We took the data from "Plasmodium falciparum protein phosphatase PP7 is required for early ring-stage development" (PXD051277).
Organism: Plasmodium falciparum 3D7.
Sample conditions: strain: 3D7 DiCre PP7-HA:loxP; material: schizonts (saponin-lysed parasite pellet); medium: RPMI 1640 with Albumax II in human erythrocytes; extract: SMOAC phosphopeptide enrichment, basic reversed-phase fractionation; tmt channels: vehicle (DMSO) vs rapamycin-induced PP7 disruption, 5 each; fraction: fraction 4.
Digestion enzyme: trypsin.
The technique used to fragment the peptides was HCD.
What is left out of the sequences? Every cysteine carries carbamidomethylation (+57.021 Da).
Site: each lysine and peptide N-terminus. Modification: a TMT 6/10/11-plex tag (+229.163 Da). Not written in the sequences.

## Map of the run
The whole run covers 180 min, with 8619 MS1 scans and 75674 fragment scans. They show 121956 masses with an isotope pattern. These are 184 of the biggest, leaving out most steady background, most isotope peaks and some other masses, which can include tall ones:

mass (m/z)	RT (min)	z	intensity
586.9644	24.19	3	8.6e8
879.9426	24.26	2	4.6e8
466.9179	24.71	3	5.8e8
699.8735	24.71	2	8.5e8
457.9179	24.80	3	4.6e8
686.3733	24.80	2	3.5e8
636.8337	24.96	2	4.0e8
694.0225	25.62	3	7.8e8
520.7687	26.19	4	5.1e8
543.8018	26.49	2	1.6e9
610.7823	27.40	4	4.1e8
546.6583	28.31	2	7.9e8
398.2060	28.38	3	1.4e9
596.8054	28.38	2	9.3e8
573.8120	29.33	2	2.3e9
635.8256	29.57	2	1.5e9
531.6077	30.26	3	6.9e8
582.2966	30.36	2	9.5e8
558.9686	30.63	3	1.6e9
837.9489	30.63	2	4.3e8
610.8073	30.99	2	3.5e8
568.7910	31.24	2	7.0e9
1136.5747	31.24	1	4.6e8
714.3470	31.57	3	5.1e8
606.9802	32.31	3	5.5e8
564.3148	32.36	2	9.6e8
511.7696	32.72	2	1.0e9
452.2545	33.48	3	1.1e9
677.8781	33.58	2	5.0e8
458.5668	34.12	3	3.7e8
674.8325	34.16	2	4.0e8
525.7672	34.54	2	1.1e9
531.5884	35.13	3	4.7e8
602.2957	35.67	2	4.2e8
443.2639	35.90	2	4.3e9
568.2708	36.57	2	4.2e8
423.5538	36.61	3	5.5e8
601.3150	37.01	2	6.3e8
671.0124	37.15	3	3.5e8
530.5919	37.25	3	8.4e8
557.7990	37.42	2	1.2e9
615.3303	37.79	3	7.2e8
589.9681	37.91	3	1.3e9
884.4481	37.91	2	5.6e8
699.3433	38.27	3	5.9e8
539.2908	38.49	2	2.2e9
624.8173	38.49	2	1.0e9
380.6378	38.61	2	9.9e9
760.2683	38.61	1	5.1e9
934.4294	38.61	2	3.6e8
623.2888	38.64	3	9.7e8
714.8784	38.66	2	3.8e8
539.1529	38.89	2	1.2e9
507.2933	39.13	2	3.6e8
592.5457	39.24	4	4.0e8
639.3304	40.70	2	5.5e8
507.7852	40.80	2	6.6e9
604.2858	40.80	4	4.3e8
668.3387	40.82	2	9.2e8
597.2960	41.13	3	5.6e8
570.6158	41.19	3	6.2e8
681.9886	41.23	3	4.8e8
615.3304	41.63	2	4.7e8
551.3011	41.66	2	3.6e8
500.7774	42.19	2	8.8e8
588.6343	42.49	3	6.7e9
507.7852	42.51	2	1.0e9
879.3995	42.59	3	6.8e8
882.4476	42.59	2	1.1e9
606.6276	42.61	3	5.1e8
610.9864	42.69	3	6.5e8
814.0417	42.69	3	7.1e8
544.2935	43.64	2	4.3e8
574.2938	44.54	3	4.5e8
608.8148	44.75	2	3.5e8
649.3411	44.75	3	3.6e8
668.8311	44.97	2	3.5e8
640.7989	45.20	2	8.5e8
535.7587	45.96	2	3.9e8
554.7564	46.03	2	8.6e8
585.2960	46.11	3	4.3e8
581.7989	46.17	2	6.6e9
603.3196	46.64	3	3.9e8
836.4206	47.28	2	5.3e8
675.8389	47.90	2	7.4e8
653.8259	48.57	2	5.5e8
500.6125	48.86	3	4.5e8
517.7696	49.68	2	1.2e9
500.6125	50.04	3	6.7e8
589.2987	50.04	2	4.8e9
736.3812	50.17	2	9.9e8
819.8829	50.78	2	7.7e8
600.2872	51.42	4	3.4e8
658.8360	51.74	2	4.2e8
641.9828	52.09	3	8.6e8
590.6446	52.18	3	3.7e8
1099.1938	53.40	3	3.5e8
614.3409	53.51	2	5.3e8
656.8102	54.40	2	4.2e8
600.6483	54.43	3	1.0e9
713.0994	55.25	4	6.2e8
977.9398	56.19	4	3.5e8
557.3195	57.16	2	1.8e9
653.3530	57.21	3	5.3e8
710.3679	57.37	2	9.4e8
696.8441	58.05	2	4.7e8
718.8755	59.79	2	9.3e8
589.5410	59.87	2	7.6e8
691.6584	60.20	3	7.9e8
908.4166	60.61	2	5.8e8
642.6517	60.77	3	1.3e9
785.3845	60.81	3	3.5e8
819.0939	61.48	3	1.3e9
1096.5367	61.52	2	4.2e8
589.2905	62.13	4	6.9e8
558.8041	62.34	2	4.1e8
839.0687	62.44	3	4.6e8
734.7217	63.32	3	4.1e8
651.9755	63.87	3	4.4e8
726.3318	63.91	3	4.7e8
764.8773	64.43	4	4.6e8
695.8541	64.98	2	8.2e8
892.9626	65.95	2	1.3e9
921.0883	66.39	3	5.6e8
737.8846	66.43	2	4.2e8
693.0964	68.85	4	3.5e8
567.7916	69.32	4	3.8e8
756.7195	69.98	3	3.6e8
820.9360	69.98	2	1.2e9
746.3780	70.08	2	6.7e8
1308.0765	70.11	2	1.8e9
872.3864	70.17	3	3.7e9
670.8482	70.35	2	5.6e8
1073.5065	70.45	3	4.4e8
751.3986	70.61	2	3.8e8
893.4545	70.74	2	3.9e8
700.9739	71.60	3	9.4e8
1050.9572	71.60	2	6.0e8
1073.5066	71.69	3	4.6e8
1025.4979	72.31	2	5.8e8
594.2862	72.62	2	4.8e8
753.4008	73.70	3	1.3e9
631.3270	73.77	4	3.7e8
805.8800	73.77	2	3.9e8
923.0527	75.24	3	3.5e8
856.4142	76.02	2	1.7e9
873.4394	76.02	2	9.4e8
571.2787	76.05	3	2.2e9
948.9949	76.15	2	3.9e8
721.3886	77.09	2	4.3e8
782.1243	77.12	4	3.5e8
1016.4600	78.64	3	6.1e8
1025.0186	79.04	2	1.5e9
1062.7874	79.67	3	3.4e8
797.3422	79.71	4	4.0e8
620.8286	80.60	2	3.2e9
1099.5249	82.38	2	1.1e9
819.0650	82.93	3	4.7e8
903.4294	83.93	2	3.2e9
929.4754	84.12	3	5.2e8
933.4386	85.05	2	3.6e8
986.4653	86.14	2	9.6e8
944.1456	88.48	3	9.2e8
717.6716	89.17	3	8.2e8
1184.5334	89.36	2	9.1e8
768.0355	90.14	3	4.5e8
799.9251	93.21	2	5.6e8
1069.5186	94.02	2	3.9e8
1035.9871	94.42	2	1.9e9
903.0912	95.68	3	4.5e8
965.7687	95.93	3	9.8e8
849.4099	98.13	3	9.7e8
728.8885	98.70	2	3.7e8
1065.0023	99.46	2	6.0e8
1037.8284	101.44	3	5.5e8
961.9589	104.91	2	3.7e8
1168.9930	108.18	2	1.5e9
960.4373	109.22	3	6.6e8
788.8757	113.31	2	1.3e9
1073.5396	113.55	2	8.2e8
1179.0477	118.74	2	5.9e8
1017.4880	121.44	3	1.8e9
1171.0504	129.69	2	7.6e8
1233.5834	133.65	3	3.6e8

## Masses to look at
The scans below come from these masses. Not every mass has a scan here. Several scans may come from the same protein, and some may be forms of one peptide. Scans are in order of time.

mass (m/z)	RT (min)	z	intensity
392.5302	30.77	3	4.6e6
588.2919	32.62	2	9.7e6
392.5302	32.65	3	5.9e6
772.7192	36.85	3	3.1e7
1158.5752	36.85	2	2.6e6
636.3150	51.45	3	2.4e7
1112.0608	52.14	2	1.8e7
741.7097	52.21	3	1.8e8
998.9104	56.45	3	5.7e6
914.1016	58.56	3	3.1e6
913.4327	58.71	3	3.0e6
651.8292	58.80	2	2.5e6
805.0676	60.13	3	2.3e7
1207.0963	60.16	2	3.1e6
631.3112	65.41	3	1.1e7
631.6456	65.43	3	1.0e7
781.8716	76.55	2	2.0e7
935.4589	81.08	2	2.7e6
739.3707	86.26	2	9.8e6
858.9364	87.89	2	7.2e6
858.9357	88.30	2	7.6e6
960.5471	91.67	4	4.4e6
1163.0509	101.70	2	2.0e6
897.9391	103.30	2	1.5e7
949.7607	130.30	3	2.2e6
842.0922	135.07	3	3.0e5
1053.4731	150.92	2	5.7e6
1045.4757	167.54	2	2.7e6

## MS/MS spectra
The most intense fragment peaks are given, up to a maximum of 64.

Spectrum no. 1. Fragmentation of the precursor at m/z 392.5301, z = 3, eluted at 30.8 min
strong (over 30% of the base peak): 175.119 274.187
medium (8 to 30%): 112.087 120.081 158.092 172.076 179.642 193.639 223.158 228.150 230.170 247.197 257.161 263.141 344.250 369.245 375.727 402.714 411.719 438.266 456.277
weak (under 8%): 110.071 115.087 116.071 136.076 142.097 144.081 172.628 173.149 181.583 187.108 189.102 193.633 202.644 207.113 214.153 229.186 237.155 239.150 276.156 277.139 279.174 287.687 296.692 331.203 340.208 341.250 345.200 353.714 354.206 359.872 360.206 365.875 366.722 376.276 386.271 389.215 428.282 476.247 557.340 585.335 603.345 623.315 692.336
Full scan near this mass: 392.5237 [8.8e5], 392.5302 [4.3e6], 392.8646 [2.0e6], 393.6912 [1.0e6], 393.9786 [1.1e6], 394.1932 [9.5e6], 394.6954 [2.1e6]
Putative IDs: {"RS(+79.97)FSDVR": "probable"}
Protein: Uncharacterized protein (PF3D7_1464500, Q8IKJ2)
Peak annotations: 112.087 is immonium R-17, 120.081 is immonium F, 158.092 is y1-17, 175.119 is y1, 193.639 is b1(2+), 228.150 is b2-98(2+), 230.170 is whole tag, 257.161 is y2-17, 274.187 is y2, 277.139 is b2(2+), 345.200 is b4-98(2+), 359.872 is prec-98(3+), 360.206 is prec-98(3+) 13C, 386.271 is b1, 389.215 is y3, 402.714 is b5-98(2+), 476.247 is y4, 623.315 is y5, 692.336 is y6-98

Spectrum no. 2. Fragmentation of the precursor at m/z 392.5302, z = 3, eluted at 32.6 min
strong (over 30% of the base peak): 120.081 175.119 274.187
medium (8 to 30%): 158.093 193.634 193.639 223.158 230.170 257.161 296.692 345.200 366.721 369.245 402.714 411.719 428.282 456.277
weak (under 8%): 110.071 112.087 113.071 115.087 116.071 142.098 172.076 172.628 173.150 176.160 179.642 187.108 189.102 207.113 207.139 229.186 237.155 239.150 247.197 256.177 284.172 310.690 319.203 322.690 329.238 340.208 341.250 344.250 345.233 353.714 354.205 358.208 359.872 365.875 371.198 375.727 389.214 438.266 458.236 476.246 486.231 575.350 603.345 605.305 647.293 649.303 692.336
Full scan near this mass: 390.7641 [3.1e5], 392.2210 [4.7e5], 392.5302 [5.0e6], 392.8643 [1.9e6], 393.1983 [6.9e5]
The same precursor as scan 1, but 2 min later. A modification may sit on another residue here, which would move the fragments between the two sites. Recurring here: that scan's b1(2+), y1, y2 and y3.
Putative IDs: {"RSFS(+79.97)DVR": "confident"}
Protein: Uncharacterized protein (PF3D7_1464500, Q8IKJ2)
Peak annotations: 112.087 is immonium R-17, 120.081 is immonium F, 158.093 is y1-17, 175.119 is y1, 193.639 is b1(2+), 230.170 is whole tag, 237.155 is b2(2+), 256.177 is y2-18, 257.161 is y2-17, 274.187 is y2, 310.690 is b3(2+), 345.200 is b4-98(2+), 359.872 is prec-98(3+), 389.214 is y3, 402.714 is b5-98(2+), 456.277 is b2-17, 458.236 is y4-98, 603.345 is b3-17, 605.305 is y5-98, 692.336 is y6-98

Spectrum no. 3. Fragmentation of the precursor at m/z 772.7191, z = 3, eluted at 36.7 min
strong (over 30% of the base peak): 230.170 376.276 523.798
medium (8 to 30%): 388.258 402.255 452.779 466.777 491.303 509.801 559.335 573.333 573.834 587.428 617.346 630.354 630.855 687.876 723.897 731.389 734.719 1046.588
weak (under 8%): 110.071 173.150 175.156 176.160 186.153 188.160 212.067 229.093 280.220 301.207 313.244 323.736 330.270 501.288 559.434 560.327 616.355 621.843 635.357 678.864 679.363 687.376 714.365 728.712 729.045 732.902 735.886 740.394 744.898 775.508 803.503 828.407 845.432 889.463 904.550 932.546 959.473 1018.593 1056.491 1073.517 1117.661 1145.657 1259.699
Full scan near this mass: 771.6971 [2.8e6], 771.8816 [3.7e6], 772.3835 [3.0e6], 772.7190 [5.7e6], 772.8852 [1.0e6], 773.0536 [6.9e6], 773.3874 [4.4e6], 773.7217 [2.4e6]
Putative IDs: {"KSEENVNNNNGS(+79.97)DK": "confident"}
Protein: Uncharacterized protein (PF3D7_1464500, Q8IKJ2)
Peak annotations: 229.093 is internal-NN, 230.170 is whole tag, 376.276 is y1, 402.255 is b3(2+), 466.777 is b4(2+), 491.303 is y2, 523.798 is b5(2+), 559.434 is a1, 560.327 is y3-98, 573.333 is b6(2+), 573.834 is b6(2+) 13C, 587.428 is b1, 617.346 is y4-98, 621.843 is b7-17(2+), 630.354 is b7(2+), 630.855 is b7(2+) 13C, 678.864 is b8-17(2+), 679.363 is b8-17(2+) 13C, 687.376 is b8(2+), 687.876 is b8(2+) 13C, 731.389 is y5-98, 735.886 is b9-17(2+), 775.508 is a3, 803.503 is b3, 845.432 is y6-98, 904.550 is a4, 932.546 is b4, 959.473 is y7-98, 1018.593 is a5, 1046.588 is b5, 1073.517 is y8-98, 1117.661 is a6, 1145.657 is b6, 1259.699 is b7

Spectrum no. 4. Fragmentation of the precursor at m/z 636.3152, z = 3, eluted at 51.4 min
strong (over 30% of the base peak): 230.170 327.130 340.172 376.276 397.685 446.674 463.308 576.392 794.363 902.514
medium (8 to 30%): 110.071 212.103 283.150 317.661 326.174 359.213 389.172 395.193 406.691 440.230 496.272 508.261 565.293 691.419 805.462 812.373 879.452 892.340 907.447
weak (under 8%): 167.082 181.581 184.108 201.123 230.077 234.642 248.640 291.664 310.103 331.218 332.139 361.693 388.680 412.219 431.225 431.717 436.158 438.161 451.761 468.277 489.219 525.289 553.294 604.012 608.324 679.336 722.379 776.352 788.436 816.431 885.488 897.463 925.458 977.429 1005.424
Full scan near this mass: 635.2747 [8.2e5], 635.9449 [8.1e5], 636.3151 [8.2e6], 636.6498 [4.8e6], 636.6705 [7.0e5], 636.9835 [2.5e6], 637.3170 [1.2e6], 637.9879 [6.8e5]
Putative IDs: {"EHS(+79.97)NDIPNDISK": "confident"}
Protein: Uncharacterized protein (PF3D7_1464500, Q8IKJ2)
Peak annotations: 110.071 is immonium H, 184.108 is internal-PN-28, 201.123 is internal-IS, 212.103 is internal-PN, 230.077 is internal-ND, 230.170 is whole tag, 248.640 is b2(2+), 283.150 is b3-98(2+), 327.130 is internal-PND, 331.218 is a1, 332.139 is b3(2+), 340.172 is b4-98(2+), 359.213 is b1, 376.276 is y1, 397.685 is b5-98(2+), 438.161 is b5-17(2+), 446.674 is b5(2+), 451.761 is y6(2+), 463.308 is y2, 468.277 is a2, 496.272 is b2, 565.293 is b3-98, 576.392 is y3, 679.336 is b4-98, 691.419 is y4, 788.436 is y5-17, 794.363 is b5-98, 805.462 is y5, 885.488 is y6-17, 892.340 is b5, 902.514 is y6, 907.447 is b6-98, 977.429 is a6, 1005.424 is b6

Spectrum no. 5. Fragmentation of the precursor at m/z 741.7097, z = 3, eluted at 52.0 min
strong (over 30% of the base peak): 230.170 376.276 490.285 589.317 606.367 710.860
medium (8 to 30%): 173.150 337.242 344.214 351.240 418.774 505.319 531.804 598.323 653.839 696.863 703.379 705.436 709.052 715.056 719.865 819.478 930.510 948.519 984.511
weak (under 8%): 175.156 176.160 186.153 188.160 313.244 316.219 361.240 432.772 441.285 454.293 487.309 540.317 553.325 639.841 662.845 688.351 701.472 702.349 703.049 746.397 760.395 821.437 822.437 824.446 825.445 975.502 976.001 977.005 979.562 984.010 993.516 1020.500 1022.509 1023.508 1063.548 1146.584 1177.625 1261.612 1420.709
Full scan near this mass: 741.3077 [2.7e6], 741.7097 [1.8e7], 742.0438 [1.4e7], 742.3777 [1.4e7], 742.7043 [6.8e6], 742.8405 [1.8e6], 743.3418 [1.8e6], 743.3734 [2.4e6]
Putative IDs: {"NKYDT(+79.97)DENVTEK": "confident"}
Protein: Uncharacterized protein (PF3D7_1464500, Q8IKJ2)
Peak annotations: 230.170 is whole tag, 316.219 is a1, 344.214 is b1, 351.240 is b2(2+), 376.276 is y1, 432.772 is b3(2+), 487.309 is y2-18, 490.285 is b4(2+), 505.319 is y2, 531.804 is b5-98(2+), 589.317 is b6-98(2+), 606.367 is y3, 653.839 is b7-98(2+), 701.472 is b2, 705.436 is y4, 709.052 is prec-98(3+), 710.860 is b8-98(2+), 760.395 is b9-98(2+), 819.478 is y5, 930.510 is y6-18, 948.519 is y6, 979.562 is b4, 1063.548 is y7, 1146.584 is y8-98, 1177.625 is b6-98, 1261.612 is y9-98, 1420.709 is b8-98

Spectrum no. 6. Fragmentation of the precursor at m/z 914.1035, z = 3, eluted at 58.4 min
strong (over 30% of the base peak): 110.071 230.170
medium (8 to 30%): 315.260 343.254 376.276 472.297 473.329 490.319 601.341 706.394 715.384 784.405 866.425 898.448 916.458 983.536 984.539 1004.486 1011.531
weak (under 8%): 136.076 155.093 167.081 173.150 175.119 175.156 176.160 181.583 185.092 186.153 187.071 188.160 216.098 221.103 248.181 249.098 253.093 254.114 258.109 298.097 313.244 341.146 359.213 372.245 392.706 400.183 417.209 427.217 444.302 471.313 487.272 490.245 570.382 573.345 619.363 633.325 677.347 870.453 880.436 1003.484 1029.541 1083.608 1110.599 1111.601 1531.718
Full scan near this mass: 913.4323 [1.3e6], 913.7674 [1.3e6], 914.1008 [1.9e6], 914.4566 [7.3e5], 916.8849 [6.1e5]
Putative IDs: {"LEENS(+79.97)NLVPSSQQHCSENK selected as M+2": "possible", "LEENSNLVPS(+79.97)SQQHCSENK selected as M+2": "unlikely", "LEENSNLVPSS(+79.97)QQHCSENK selected as M+2": "unlikely"}
These differ only in where the modification sits.
Protein: Uncharacterized protein (PF3D7_1464500, Q8IKJ2)
Peak annotations (top candidate): 110.071 is immonium H, 167.081 is internal-PS-18, 185.092 is internal-PS, 216.098 is internal-SQ, 230.170 is whole tag, 298.097 is internal-HC, 315.260 is a1, 343.254 is b1, 376.276 is y1, 400.183 is internal-PSSQ, 444.302 is a2, 472.297 is b2, 490.319 is y2, 573.345 is a3, 601.341 is b3, 619.363 is y3, 706.394 is y4, 715.384 is b4, 784.405 is b5-98, 866.425 is y5, 898.448 is b6-98, 1003.484 is y6, 1004.486 is y6 13C, 1011.531 is b7-98, 1110.599 is b8-98, 1111.601 is b8-98 13C

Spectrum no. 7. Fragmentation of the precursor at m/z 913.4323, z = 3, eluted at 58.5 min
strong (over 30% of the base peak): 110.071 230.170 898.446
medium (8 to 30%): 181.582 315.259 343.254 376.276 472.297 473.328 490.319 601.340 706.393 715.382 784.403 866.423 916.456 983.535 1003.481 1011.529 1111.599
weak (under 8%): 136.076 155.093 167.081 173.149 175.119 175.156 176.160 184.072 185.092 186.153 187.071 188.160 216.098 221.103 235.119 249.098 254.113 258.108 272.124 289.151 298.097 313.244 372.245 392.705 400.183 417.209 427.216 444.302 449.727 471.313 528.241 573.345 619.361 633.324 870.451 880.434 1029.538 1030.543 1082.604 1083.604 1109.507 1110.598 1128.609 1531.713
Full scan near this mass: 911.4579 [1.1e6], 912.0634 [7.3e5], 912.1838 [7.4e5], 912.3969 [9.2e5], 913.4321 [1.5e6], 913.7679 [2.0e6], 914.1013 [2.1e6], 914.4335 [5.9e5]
Putative IDs: {"LEENS(+79.97)NLVPSSQQHCSENK": "probable", "LEENSNLVPS(+79.97)SQQHCSENK": "unlikely", "LEENSNLVPSS(+79.97)QQHCSENK": "unlikely"}
These differ only in where the modification sits.
Protein: Uncharacterized protein (PF3D7_1464500, Q8IKJ2)
Peak annotations (top candidate): 110.071 is immonium H, 167.081 is internal-PS-18, 185.092 is internal-PS, 216.098 is internal-SQ, 230.170 is whole tag, 254.113 is internal-PSS-18, 272.124 is internal-PSS, 298.097 is internal-HC, 315.259 is a1, 343.254 is b1, 376.276 is y1, 400.183 is internal-PSSQ, 444.302 is a2, 472.297 is b2, 490.319 is y2, 528.241 is internal-PSSQQ, 573.345 is a3, 601.340 is b3, 619.361 is y3, 706.393 is y4, 715.382 is b4, 784.403 is b5-98, 866.423 is y5, 898.446 is b6-98, 1003.481 is y6, 1011.529 is b7-98, 1109.507 is b7, 1110.598 is b8-98, 1111.599 is b8-98 13C

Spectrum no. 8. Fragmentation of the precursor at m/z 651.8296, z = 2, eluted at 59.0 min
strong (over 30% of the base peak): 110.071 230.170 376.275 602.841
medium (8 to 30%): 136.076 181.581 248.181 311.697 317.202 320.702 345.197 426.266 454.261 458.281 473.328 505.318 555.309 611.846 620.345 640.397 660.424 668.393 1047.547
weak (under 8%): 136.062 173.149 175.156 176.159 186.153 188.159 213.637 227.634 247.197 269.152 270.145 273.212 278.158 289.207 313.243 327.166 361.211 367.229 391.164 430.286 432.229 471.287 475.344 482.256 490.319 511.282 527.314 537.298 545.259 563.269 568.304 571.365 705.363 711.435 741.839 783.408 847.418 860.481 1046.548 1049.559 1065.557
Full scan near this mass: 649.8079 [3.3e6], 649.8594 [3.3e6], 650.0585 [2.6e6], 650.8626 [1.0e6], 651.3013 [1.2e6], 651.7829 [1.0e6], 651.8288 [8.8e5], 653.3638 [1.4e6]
Putative IDs: {"MS(+79.97)DGINK": "likely"}
Protein: Uncharacterized protein (PF3D7_1464500, Q8IKJ2), if the peptide is right
Peak annotations: 230.170 is whole tag, 361.211 is b1, 376.275 is y1, 490.319 is y2, 545.259 is b3-98, 602.841 is prec-98(2+), 660.424 is y4

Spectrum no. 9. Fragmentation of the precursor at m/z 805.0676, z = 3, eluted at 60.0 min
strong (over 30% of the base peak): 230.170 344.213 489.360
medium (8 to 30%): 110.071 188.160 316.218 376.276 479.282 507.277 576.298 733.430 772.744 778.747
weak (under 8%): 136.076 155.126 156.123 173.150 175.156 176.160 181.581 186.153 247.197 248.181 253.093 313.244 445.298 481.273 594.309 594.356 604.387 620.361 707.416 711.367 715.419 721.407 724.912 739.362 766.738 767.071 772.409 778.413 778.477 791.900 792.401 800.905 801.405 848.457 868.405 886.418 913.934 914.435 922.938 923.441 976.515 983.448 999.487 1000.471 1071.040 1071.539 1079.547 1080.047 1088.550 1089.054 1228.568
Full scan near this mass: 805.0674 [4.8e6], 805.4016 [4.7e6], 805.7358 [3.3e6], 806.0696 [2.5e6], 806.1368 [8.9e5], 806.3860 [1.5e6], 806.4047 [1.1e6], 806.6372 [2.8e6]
Putative IDs: {"NYS(+79.97)YENKQDEDIK": "confident"}
Protein: Uncharacterized protein (PF3D7_1464500, Q8IKJ2)
Peak annotations: 136.076 is immonium Y, 230.170 is whole tag, 316.218 is a1, 344.213 is b1, 376.276 is y1, 479.282 is a2, 489.360 is y2, 507.277 is b2, 576.298 is b3-98, 604.387 is y3, 715.419 is y4-18, 733.430 is y4, 739.362 is b4-98, 772.409 is prec-98(3+), 791.900 is b9-98(2+), 792.401 is b9-98(2+) 13C, 848.457 is y5, 868.405 is b5-98, 913.934 is b11-98(2+), 914.435 is b11-98(2+) 13C, 976.515 is y6

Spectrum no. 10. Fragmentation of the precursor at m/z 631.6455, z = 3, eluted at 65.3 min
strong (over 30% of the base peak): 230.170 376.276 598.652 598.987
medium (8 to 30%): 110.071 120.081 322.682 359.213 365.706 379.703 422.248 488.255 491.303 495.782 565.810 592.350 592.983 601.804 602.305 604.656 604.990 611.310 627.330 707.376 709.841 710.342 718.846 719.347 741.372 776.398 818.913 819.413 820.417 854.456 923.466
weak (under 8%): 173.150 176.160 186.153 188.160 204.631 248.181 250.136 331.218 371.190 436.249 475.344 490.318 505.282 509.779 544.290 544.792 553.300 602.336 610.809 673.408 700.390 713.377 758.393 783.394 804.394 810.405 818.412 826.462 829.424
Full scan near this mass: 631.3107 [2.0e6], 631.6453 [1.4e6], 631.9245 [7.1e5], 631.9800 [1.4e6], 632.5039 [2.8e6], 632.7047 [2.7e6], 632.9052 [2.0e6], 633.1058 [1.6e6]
Putative IDs: {"EERNIFS(+79.97)DTDK selected as M+1": "confident"}
Protein: Uncharacterized protein (PF3D7_1464500, Q8IKJ2)
Peak annotations: 120.081 is immonium F, 230.170 is whole tag, 322.682 is b3(2+), 331.218 is a1, 359.213 is b1, 371.190 is b4-17(2+), 376.276 is y1, 379.703 is b4(2+), 436.249 is b5(2+), 488.255 is b2, 491.303 is y2, 509.779 is b6(2+), 544.290 is b7-98(2+), 544.792 is b7-98(2+) 13C, 592.350 is y3, 598.652 is prec-98(3+), 598.987 is prec-98(3+) 13C, 601.804 is b8-98(2+), 602.305 is b8-98(2+) 13C, 627.330 is b3-17, 707.376 is y4, 709.841 is b10-98(2+), 710.342 is b10-98(2+) 13C, 741.372 is b4-17, 758.393 is b4, 776.398 is y5-98, 854.456 is b5-17, 923.466 is y6-98

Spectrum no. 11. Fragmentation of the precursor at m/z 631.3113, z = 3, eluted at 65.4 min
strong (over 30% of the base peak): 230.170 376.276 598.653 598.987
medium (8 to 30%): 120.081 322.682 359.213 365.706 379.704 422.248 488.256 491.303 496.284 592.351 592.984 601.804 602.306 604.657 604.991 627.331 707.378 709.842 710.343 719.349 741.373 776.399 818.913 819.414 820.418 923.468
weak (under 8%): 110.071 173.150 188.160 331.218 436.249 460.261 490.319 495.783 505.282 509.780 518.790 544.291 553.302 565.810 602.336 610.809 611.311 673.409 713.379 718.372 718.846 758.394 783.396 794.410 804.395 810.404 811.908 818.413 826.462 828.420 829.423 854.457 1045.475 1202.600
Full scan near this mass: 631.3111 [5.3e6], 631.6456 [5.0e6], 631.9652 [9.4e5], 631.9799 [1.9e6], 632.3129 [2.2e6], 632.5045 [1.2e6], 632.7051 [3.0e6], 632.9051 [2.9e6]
Putative IDs: {"EERNIFS(+79.97)DTDK": "confident"}
Protein: Uncharacterized protein (PF3D7_1464500, Q8IKJ2)
Peak annotations: 120.081 is immonium F, 230.170 is whole tag, 322.682 is b3(2+), 331.218 is a1, 359.213 is b1, 376.276 is y1, 379.704 is b4(2+), 436.249 is b5(2+), 460.261 is a2, 488.256 is b2, 491.303 is y2, 509.780 is b6(2+), 544.291 is b7-98(2+), 592.351 is y3, 598.653 is prec-98(3+), 601.804 is b8-98(2+), 602.306 is b8-98(2+) 13C, 627.331 is b3-17, 707.378 is y4, 709.842 is b10-98(2+), 718.372 is y10-98(2+), 741.373 is b4-17, 758.394 is b4, 776.399 is y5-98, 854.457 is b5-17, 923.468 is y6-98, 1202.600 is b8-98

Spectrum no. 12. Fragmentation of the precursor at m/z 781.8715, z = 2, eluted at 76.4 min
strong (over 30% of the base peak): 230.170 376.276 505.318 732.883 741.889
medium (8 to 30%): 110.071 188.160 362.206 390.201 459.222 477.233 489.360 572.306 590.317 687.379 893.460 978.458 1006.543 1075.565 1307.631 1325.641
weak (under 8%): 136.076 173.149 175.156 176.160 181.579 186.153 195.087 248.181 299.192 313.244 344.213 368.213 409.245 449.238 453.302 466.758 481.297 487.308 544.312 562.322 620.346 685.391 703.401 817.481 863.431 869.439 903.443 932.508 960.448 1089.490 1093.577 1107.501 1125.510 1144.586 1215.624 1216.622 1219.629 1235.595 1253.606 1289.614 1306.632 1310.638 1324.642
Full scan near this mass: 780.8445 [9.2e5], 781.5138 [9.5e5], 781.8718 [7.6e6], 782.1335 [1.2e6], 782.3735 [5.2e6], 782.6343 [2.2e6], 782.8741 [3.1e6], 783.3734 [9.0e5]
Putative IDs: {"CS(+79.97)ILCDEK": "confident"}
Protein: Uncharacterized protein (PF3D7_1464500, Q8IKJ2)
Peak annotations: 230.170 is whole tag, 362.206 is a1, 376.276 is y1, 390.201 is b1, 459.222 is b2-98, 487.308 is y2-18, 505.318 is y2, 572.306 is b3-98, 620.346 is y3, 685.391 is b4-98, 732.883 is prec-98(2+), 893.460 is y5, 960.448 is b6-98, 1006.543 is y6, 1075.565 is y7-98, 1089.490 is b7-98

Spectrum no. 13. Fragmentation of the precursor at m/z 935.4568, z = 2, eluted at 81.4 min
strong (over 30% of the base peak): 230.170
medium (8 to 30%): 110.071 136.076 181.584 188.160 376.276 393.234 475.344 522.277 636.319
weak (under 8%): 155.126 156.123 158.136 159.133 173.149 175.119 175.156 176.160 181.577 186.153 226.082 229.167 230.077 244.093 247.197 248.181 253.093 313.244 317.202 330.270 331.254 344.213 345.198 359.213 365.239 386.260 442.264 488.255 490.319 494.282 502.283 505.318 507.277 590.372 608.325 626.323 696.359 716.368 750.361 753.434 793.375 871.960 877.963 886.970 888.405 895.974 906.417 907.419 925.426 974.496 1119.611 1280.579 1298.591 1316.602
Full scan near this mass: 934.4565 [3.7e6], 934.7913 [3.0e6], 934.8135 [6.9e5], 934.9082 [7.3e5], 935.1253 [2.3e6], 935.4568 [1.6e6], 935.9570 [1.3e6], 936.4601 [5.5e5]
Putative IDs: {"YENS(+79.97)SNIYDVK": "possible", "YENSS(+79.97)NIYDVK": "possible"}
These differ only in where the modification sits.
Protein: Uncharacterized protein (PF3D7_1464500, Q8IKJ2)
Peak annotations (top candidate): 136.076 is immonium Y, 230.170 is whole tag, 365.239 is a1, 376.276 is y1, 393.234 is b1, 475.344 is y2, 494.282 is a2, 522.277 is b2, 590.372 is y3, 608.325 is a3, 636.319 is b3, 753.434 is y4, 906.417 is b6-98, 907.419 is b6-98 13C

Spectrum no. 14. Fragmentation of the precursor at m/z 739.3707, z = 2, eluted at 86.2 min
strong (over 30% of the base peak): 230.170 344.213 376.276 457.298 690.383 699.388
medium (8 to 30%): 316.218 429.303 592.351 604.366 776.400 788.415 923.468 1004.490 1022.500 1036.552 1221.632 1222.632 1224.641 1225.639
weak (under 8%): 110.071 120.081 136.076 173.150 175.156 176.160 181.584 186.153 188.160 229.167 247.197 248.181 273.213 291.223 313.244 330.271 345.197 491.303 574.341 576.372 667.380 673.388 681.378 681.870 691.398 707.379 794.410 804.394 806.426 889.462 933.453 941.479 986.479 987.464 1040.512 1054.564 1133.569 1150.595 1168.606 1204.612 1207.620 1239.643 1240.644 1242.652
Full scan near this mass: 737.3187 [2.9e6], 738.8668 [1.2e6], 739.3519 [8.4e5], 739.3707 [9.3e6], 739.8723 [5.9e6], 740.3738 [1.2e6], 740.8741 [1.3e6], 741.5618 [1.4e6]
Against scan 11, this peptide measures about 414.19 Da lighter. Shared peaks include scan 11's y1, y2, y3 and y4. Shifted by that mass: scan 11's b4 to 344.213 (b1 here).
Putative IDs: {"NIFS(+79.97)DTDK": "confident"}
Protein: Uncharacterized protein (PF3D7_1464500, Q8IKJ2)
Peak annotations: 120.081 is immonium F, 230.170 is whole tag, 316.218 is a1, 344.213 is b1, 376.276 is y1, 429.303 is a2, 457.298 is b2, 491.303 is y2, 574.341 is y3-18, 576.372 is a3, 592.351 is y3, 604.366 is b3, 673.388 is b4-98, 690.383 is prec-98(2+), 707.379 is y4, 776.400 is y5-98, 788.415 is b5-98, 889.462 is b6-98, 923.468 is y6-98, 1004.490 is b7-98, 1036.552 is y7-98

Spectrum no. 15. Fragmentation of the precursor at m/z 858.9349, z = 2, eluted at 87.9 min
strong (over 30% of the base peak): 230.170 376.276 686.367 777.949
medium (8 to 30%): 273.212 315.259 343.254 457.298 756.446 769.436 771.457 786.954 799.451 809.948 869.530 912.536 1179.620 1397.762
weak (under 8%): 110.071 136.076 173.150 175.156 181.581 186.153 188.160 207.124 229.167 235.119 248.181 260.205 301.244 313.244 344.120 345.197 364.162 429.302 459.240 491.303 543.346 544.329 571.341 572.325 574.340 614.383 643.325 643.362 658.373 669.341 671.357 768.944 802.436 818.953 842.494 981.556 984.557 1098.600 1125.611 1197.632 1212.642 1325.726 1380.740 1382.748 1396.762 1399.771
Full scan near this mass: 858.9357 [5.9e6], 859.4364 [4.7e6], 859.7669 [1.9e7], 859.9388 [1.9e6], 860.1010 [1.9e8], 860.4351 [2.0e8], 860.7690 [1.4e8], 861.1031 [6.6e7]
Putative IDs: {"LNNDILS(+79.97)M(+15.99)DK": "confident"}
Protein: Uncharacterized protein (PF3D7_1464500, Q8IKJ2)
Peak annotations: 230.170 is whole tag, 315.259 is a1, 343.254 is b1, 344.120 is internal-NND, 376.276 is y1, 429.302 is a2, 457.298 is b2, 491.303 is y2, 543.346 is a3, 571.341 is b3, 574.340 is y3-64, 658.373 is a4, 669.341 is b4-17, 686.367 is b4, 771.457 is a5, 799.451 is b5, 809.948 is prec-98(2+), 912.536 is b6, 981.556 is b7-98

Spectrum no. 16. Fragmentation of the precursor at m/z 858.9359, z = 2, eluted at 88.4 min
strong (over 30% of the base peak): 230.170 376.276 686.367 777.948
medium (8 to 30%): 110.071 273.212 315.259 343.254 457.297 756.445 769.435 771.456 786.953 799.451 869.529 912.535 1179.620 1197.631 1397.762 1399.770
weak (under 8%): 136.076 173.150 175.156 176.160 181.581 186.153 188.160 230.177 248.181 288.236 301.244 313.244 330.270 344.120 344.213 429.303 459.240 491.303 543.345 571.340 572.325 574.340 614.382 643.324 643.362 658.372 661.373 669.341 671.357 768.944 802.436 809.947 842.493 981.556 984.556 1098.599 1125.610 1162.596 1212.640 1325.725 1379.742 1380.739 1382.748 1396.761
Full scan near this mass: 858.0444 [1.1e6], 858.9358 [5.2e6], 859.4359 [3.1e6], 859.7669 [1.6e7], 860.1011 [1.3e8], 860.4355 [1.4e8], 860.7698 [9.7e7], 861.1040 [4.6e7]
The same precursor as scan 15. Shared peaks include scan 15's b1, b2, b3, b4, b5, b6, y1 and y2.
Putative IDs: {"LNNDILS(+79.97)M(+15.99)DK": "confident"}
Protein: Uncharacterized protein (PF3D7_1464500, Q8IKJ2)
Peak annotations: 230.170 is whole tag, 315.259 is a1, 343.254 is b1, 344.120 is internal-NND, 376.276 is y1, 429.303 is a2, 457.297 is b2, 491.303 is y2, 543.345 is a3, 571.340 is b3, 574.340 is y3-64, 658.372 is a4, 669.341 is b4-17, 686.367 is b4, 771.456 is a5, 799.451 is b5, 809.947 is prec-98(2+), 912.535 is b6, 981.556 is b7-98, 1162.596 is y8-98

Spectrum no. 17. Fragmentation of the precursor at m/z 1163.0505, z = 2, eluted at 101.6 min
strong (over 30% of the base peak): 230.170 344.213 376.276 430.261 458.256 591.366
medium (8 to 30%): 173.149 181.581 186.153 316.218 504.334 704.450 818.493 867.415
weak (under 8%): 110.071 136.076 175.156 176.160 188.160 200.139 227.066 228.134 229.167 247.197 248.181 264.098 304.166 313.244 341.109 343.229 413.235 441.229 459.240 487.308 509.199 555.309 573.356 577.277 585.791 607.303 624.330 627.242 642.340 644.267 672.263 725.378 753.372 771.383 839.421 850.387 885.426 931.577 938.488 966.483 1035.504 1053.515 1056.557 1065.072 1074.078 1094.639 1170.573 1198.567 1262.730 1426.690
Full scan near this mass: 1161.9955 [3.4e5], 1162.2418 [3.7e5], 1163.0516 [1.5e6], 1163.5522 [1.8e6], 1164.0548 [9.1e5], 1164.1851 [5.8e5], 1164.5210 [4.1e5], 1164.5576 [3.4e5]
Putative IDs: {"NNPS(+79.97)ENVS(+79.97)YINISQK": "possible", "NNPSENVS(+79.97)Y(+79.97)INISQK": "unlikely"}
These differ only in where the modification sits.
Protein: Uncharacterized protein (PF3D7_1464500, Q8IKJ2)
Peak annotations (top candidate): 136.076 is immonium Y, 200.139 is internal-IN-28, 228.134 is internal-IN, 230.170 is whole tag, 316.218 is a1, 344.213 is b1, 376.276 is y1, 430.261 is a2, 441.229 is b2-17, 458.256 is b2, 487.308 is y2-17, 504.334 is y2, 555.309 is b3, 573.356 is y3-18, 591.366 is y3, 624.330 is b4-98, 704.450 is y4, 753.372 is b5-98, 818.493 is y5, 867.415 is b6-98, 931.577 is y6, 966.483 is b7-98, 1094.639 is y7, 1262.730 is y9-98

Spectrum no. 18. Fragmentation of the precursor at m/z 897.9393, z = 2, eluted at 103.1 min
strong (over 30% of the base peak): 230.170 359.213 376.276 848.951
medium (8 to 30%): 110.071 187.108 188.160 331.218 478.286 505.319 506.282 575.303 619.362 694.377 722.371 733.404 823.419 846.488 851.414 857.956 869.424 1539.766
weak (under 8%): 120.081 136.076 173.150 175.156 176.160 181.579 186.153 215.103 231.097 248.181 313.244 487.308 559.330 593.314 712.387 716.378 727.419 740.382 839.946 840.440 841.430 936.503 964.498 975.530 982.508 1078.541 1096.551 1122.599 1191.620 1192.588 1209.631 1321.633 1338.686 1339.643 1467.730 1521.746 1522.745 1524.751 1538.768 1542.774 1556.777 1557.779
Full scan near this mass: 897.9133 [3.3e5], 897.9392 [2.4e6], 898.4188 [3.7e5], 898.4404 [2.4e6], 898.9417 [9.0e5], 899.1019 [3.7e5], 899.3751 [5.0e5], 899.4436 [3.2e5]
Putative IDs: {"EFS(+79.97)FEINNEK": "confident"}
Protein: Uncharacterized protein (PF3D7_1464500, Q8IKJ2)
Peak annotations: 120.081 is immonium F, 230.170 is whole tag, 331.218 is a1, 359.213 is b1, 376.276 is y1, 478.286 is a2, 487.308 is y2-18, 505.319 is y2, 506.282 is b2, 575.303 is b3-98, 619.362 is y3, 716.378 is y4-17, 722.371 is b4-98, 733.404 is y4, 846.488 is y5, 848.951 is prec-98(2+), 851.414 is b5-98, 964.498 is b6-98, 975.530 is y6, 1078.541 is b7-98, 1122.599 is y7, 1191.620 is y8-98, 1192.588 is b8-98, 1321.633 is b9-98, 1338.686 is y9-98

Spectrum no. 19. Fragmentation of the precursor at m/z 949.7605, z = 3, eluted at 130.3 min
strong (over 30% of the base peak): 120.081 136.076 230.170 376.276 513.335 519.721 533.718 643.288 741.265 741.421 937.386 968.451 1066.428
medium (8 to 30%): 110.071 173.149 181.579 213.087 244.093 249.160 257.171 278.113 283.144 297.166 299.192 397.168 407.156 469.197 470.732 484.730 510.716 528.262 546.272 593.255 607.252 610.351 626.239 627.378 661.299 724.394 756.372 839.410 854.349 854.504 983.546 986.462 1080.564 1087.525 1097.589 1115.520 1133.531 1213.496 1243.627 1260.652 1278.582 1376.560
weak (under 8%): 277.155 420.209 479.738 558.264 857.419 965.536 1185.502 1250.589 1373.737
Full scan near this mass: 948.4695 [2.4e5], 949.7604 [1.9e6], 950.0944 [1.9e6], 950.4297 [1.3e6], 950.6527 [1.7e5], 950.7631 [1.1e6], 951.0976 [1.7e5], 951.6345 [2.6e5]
Putative IDs: {"S(+79.97)NDDLT(+79.97)EFYLYNEINNHK": "probable"}
Protein: Uncharacterized protein (PF3D7_1464500, Q8IKJ2)
Peak annotations: 110.071 is immonium H, 120.081 is immonium F, 136.076 is immonium Y, 230.170 is whole tag, 244.093 is internal-NE, 249.160 is internal-YL-28, 257.171 is y2(2+), 277.155 is internal-YL, 278.113 is internal-YN, 376.276 is y1, 397.168 is b1, 407.156 is internal-YNE, 513.335 is y2, 528.262 is b3-98, 610.351 is y3-17, 626.239 is b3, 627.378 is y3, 643.288 is b4-98, 724.394 is y4-17, 741.265 is b4, 741.421 is y4, 756.372 is b5-98, 854.349 is b5, 854.504 is y5, 937.386 is b6-98, 965.536 is y6-18, 983.546 is y6, 1066.428 is b7-98, 1080.564 is y7-17, 1097.589 is y7, 1213.496 is b8-98, 1243.627 is y8-17, 1260.652 is y8, 1373.737 is y9, 1376.560 is b9-98

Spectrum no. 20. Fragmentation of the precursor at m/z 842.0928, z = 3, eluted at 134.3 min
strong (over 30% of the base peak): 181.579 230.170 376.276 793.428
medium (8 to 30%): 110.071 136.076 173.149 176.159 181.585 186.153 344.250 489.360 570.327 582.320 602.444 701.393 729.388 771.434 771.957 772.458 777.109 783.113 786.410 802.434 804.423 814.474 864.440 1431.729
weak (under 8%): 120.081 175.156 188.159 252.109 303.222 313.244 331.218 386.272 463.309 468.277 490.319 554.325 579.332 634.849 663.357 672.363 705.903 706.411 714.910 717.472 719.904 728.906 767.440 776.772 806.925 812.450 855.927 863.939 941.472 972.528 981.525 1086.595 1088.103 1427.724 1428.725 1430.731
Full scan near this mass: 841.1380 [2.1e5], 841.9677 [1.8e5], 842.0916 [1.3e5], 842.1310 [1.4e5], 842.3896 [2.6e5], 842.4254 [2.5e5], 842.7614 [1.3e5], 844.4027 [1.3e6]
Putative IDs: {"RS(+79.97)FS(+79.97)DVRNVIEDDIIK": "probable"}
Protein: Uncharacterized protein (PF3D7_1464500, Q8IKJ2)
Peak annotations: 120.081 is immonium F, 230.170 is whole tag, 376.276 is y1, 386.272 is b1, 489.360 is y2, 602.444 is y3, 717.472 is y4, 771.957 is y11(2+), 772.458 is y11(2+) 13C

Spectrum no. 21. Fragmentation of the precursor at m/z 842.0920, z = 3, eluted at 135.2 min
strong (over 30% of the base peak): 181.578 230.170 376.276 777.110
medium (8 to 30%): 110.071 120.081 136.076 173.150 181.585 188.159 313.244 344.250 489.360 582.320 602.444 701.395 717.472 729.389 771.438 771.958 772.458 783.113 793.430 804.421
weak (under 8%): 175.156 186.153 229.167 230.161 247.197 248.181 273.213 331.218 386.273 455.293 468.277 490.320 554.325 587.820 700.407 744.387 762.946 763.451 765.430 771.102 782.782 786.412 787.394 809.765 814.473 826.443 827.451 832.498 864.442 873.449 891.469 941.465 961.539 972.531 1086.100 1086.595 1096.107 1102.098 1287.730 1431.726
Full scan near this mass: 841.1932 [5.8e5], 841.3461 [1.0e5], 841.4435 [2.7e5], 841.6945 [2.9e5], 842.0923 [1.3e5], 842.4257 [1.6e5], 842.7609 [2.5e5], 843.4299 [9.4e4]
Same precursor as scan 20. Recurring here: scan 20's b1, y1, y2, y3, y4 and y11(2+).
Putative IDs: {"RS(+79.97)FS(+79.97)DVRNVIEDDIIK": "confident"}
Protein: Uncharacterized protein (PF3D7_1464500, Q8IKJ2)
Peak annotations: 120.081 is immonium F, 230.170 is whole tag, 376.276 is y1, 386.273 is b1, 455.293 is b2-98, 489.360 is y2, 602.444 is y3, 717.472 is y4, 762.946 is y11-18(2+), 763.451 is y11-17(2+), 771.958 is y11(2+), 832.498 is y5, 961.539 is y6, 1287.730 is y9

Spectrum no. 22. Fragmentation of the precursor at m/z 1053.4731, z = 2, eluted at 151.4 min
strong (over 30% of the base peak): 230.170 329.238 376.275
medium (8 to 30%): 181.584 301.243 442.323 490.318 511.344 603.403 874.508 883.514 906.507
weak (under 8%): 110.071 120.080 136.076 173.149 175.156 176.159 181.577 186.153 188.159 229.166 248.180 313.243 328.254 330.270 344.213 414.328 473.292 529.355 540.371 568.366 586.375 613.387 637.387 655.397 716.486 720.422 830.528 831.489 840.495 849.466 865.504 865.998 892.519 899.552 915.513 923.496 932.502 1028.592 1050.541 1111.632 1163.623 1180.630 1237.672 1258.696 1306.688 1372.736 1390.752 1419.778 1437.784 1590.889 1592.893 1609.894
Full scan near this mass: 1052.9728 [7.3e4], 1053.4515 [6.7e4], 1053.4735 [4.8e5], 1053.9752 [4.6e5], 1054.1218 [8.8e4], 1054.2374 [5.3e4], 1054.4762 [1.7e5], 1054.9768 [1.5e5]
Putative IDs: {"VLS(+79.97)GS(+79.97)M(+15.99)ES(+79.97)NLLNK": "probable"}
Protein: Uncharacterized protein (PF3D7_1464500, Q8IKJ2)
Peak annotations: 230.170 is whole tag, 301.243 is a1, 329.238 is b1, 376.275 is y1, 414.328 is a2, 442.323 is b2, 473.292 is y2-17, 490.318 is y2, 511.344 is b3-98, 568.366 is b4-98, 586.375 is y3-17, 603.403 is y3, 716.486 is y4, 830.528 is y5, 899.552 is y6-98, 1028.592 is y7-98

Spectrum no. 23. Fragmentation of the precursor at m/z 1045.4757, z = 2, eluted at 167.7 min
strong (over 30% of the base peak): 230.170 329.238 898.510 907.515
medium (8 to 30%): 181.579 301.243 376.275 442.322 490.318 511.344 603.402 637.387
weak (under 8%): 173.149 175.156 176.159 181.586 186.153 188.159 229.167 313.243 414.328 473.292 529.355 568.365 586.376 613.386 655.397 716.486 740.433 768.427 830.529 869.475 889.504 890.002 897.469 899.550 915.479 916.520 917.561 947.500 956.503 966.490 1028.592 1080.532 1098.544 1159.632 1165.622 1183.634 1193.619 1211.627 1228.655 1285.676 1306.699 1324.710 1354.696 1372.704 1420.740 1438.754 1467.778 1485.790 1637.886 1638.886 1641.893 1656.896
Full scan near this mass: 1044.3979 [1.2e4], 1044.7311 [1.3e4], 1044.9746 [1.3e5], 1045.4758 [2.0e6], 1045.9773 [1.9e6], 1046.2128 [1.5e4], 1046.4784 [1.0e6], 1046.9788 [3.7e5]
Against scan 22, the neutral mass is about 15.99 Da lighter. The peaks in common include scan 22's b1, b2, y1, y2, y3, y4 and y5.
Putative IDs: {"VLS(+79.97)GS(+79.97)MES(+79.97)NLLNK": "likely"}
Protein: Uncharacterized protein (PF3D7_1464500, Q8IKJ2), if the peptide is right
Peak annotations: 230.170 is whole tag, 301.243 is a1, 329.238 is b1, 376.275 is y1, 414.328 is a2, 442.322 is b2, 473.292 is y2-17, 490.318 is y2, 511.344 is b3-98, 568.365 is b4-98, 586.376 is y3-17, 603.402 is y3, 716.486 is y4, 830.529 is y5, 899.550 is y6-98, 1028.592 is y7-98, 1159.632 is y8-98

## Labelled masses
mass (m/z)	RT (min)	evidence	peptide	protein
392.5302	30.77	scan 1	RS(+79.97)FSDVR	Uncharacterized protein (Q8IKJ2)
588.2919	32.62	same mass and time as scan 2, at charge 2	RSFS(+79.97)DVR	Uncharacterized protein (Q8IKJ2)
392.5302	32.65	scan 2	RSFS(+79.97)DVR	Uncharacterized protein (Q8IKJ2)
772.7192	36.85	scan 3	KSEENVNNNNGS(+79.97)DK	Uncharacterized protein (Q8IKJ2)
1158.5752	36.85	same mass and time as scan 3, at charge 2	KSEENVNNNNGS(+79.97)DK	Uncharacterized protein (Q8IKJ2)
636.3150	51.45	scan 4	EHS(+79.97)NDIPNDISK	Uncharacterized protein (Q8IKJ2)
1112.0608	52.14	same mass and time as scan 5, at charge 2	NKYDT(+79.97)DENVTEK	Uncharacterized protein (Q8IKJ2)
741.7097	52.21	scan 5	NKYDT(+79.97)DENVTEK	Uncharacterized protein (Q8IKJ2)
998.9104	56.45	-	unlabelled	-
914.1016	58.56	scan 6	LEENS(+79.97)NLVPSSQQHCSENK selected as M+2 (site uncertain)	Uncharacterized protein (Q8IKJ2)
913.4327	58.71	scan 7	LEENS(+79.97)NLVPSSQQHCSENK (site uncertain)	Uncharacterized protein (Q8IKJ2)
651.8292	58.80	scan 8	MS(+79.97)DGINK (uncertain)	Uncharacterized protein (Q8IKJ2), if the peptide is right
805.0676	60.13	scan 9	NYS(+79.97)YENKQDEDIK	Uncharacterized protein (Q8IKJ2)
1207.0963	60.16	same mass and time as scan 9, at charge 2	NYS(+79.97)YENKQDEDIK	Uncharacterized protein (Q8IKJ2)
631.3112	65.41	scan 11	EERNIFS(+79.97)DTDK	Uncharacterized protein (Q8IKJ2)
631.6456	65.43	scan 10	EERNIFS(+79.97)DTDK selected as M+1	Uncharacterized protein (Q8IKJ2)
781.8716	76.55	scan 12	CS(+79.97)ILCDEK	Uncharacterized protein (Q8IKJ2)
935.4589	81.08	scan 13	YENS(+79.97)SNIYDVK (site uncertain)	Uncharacterized protein (Q8IKJ2)
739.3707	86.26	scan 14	NIFS(+79.97)DTDK	Uncharacterized protein (Q8IKJ2)
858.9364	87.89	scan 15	LNNDILS(+79.97)M(+15.99)DK	Uncharacterized protein (Q8IKJ2)
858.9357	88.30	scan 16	LNNDILS(+79.97)M(+15.99)DK	Uncharacterized protein (Q8IKJ2)
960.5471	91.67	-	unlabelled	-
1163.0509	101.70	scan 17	NNPS(+79.97)ENVS(+79.97)YINISQK (site uncertain)	Uncharacterized protein (Q8IKJ2)
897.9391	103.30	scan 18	EFS(+79.97)FEINNEK	Uncharacterized protein (Q8IKJ2)
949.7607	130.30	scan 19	S(+79.97)NDDLT(+79.97)EFYLYNEINNHK	Uncharacterized protein (Q8IKJ2)
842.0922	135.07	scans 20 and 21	RS(+79.97)FS(+79.97)DVRNVIEDDIIK	Uncharacterized protein (Q8IKJ2)
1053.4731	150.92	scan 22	VLS(+79.97)GS(+79.97)M(+15.99)ES(+79.97)NLLNK	Uncharacterized protein (Q8IKJ2)
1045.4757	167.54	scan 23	VLS(+79.97)GS(+79.97)MES(+79.97)NLLNK (uncertain)	Uncharacterized protein (Q8IKJ2), if the peptide is right

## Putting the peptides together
- Scans 1, 2, 3, 4, 5, 6, 7, 9, 10, 11, 12, 13, 14, 15, 16, 17, 18, 19, 20, 21 and 22: 16 peptides of Uncharacterized protein (PF3D7_1464500, Q8IKJ2). These scans cover residues 80-97, 220-234, 268-279, 293-302, 1236-1248, 1329-1342, 1361-1371, 1409-1420, 1436-1454, 1475-1501, 1535-1542, 1610-1619 and 1763-1775 of its 3251 residues. Scans 8 and 23 may belong here too.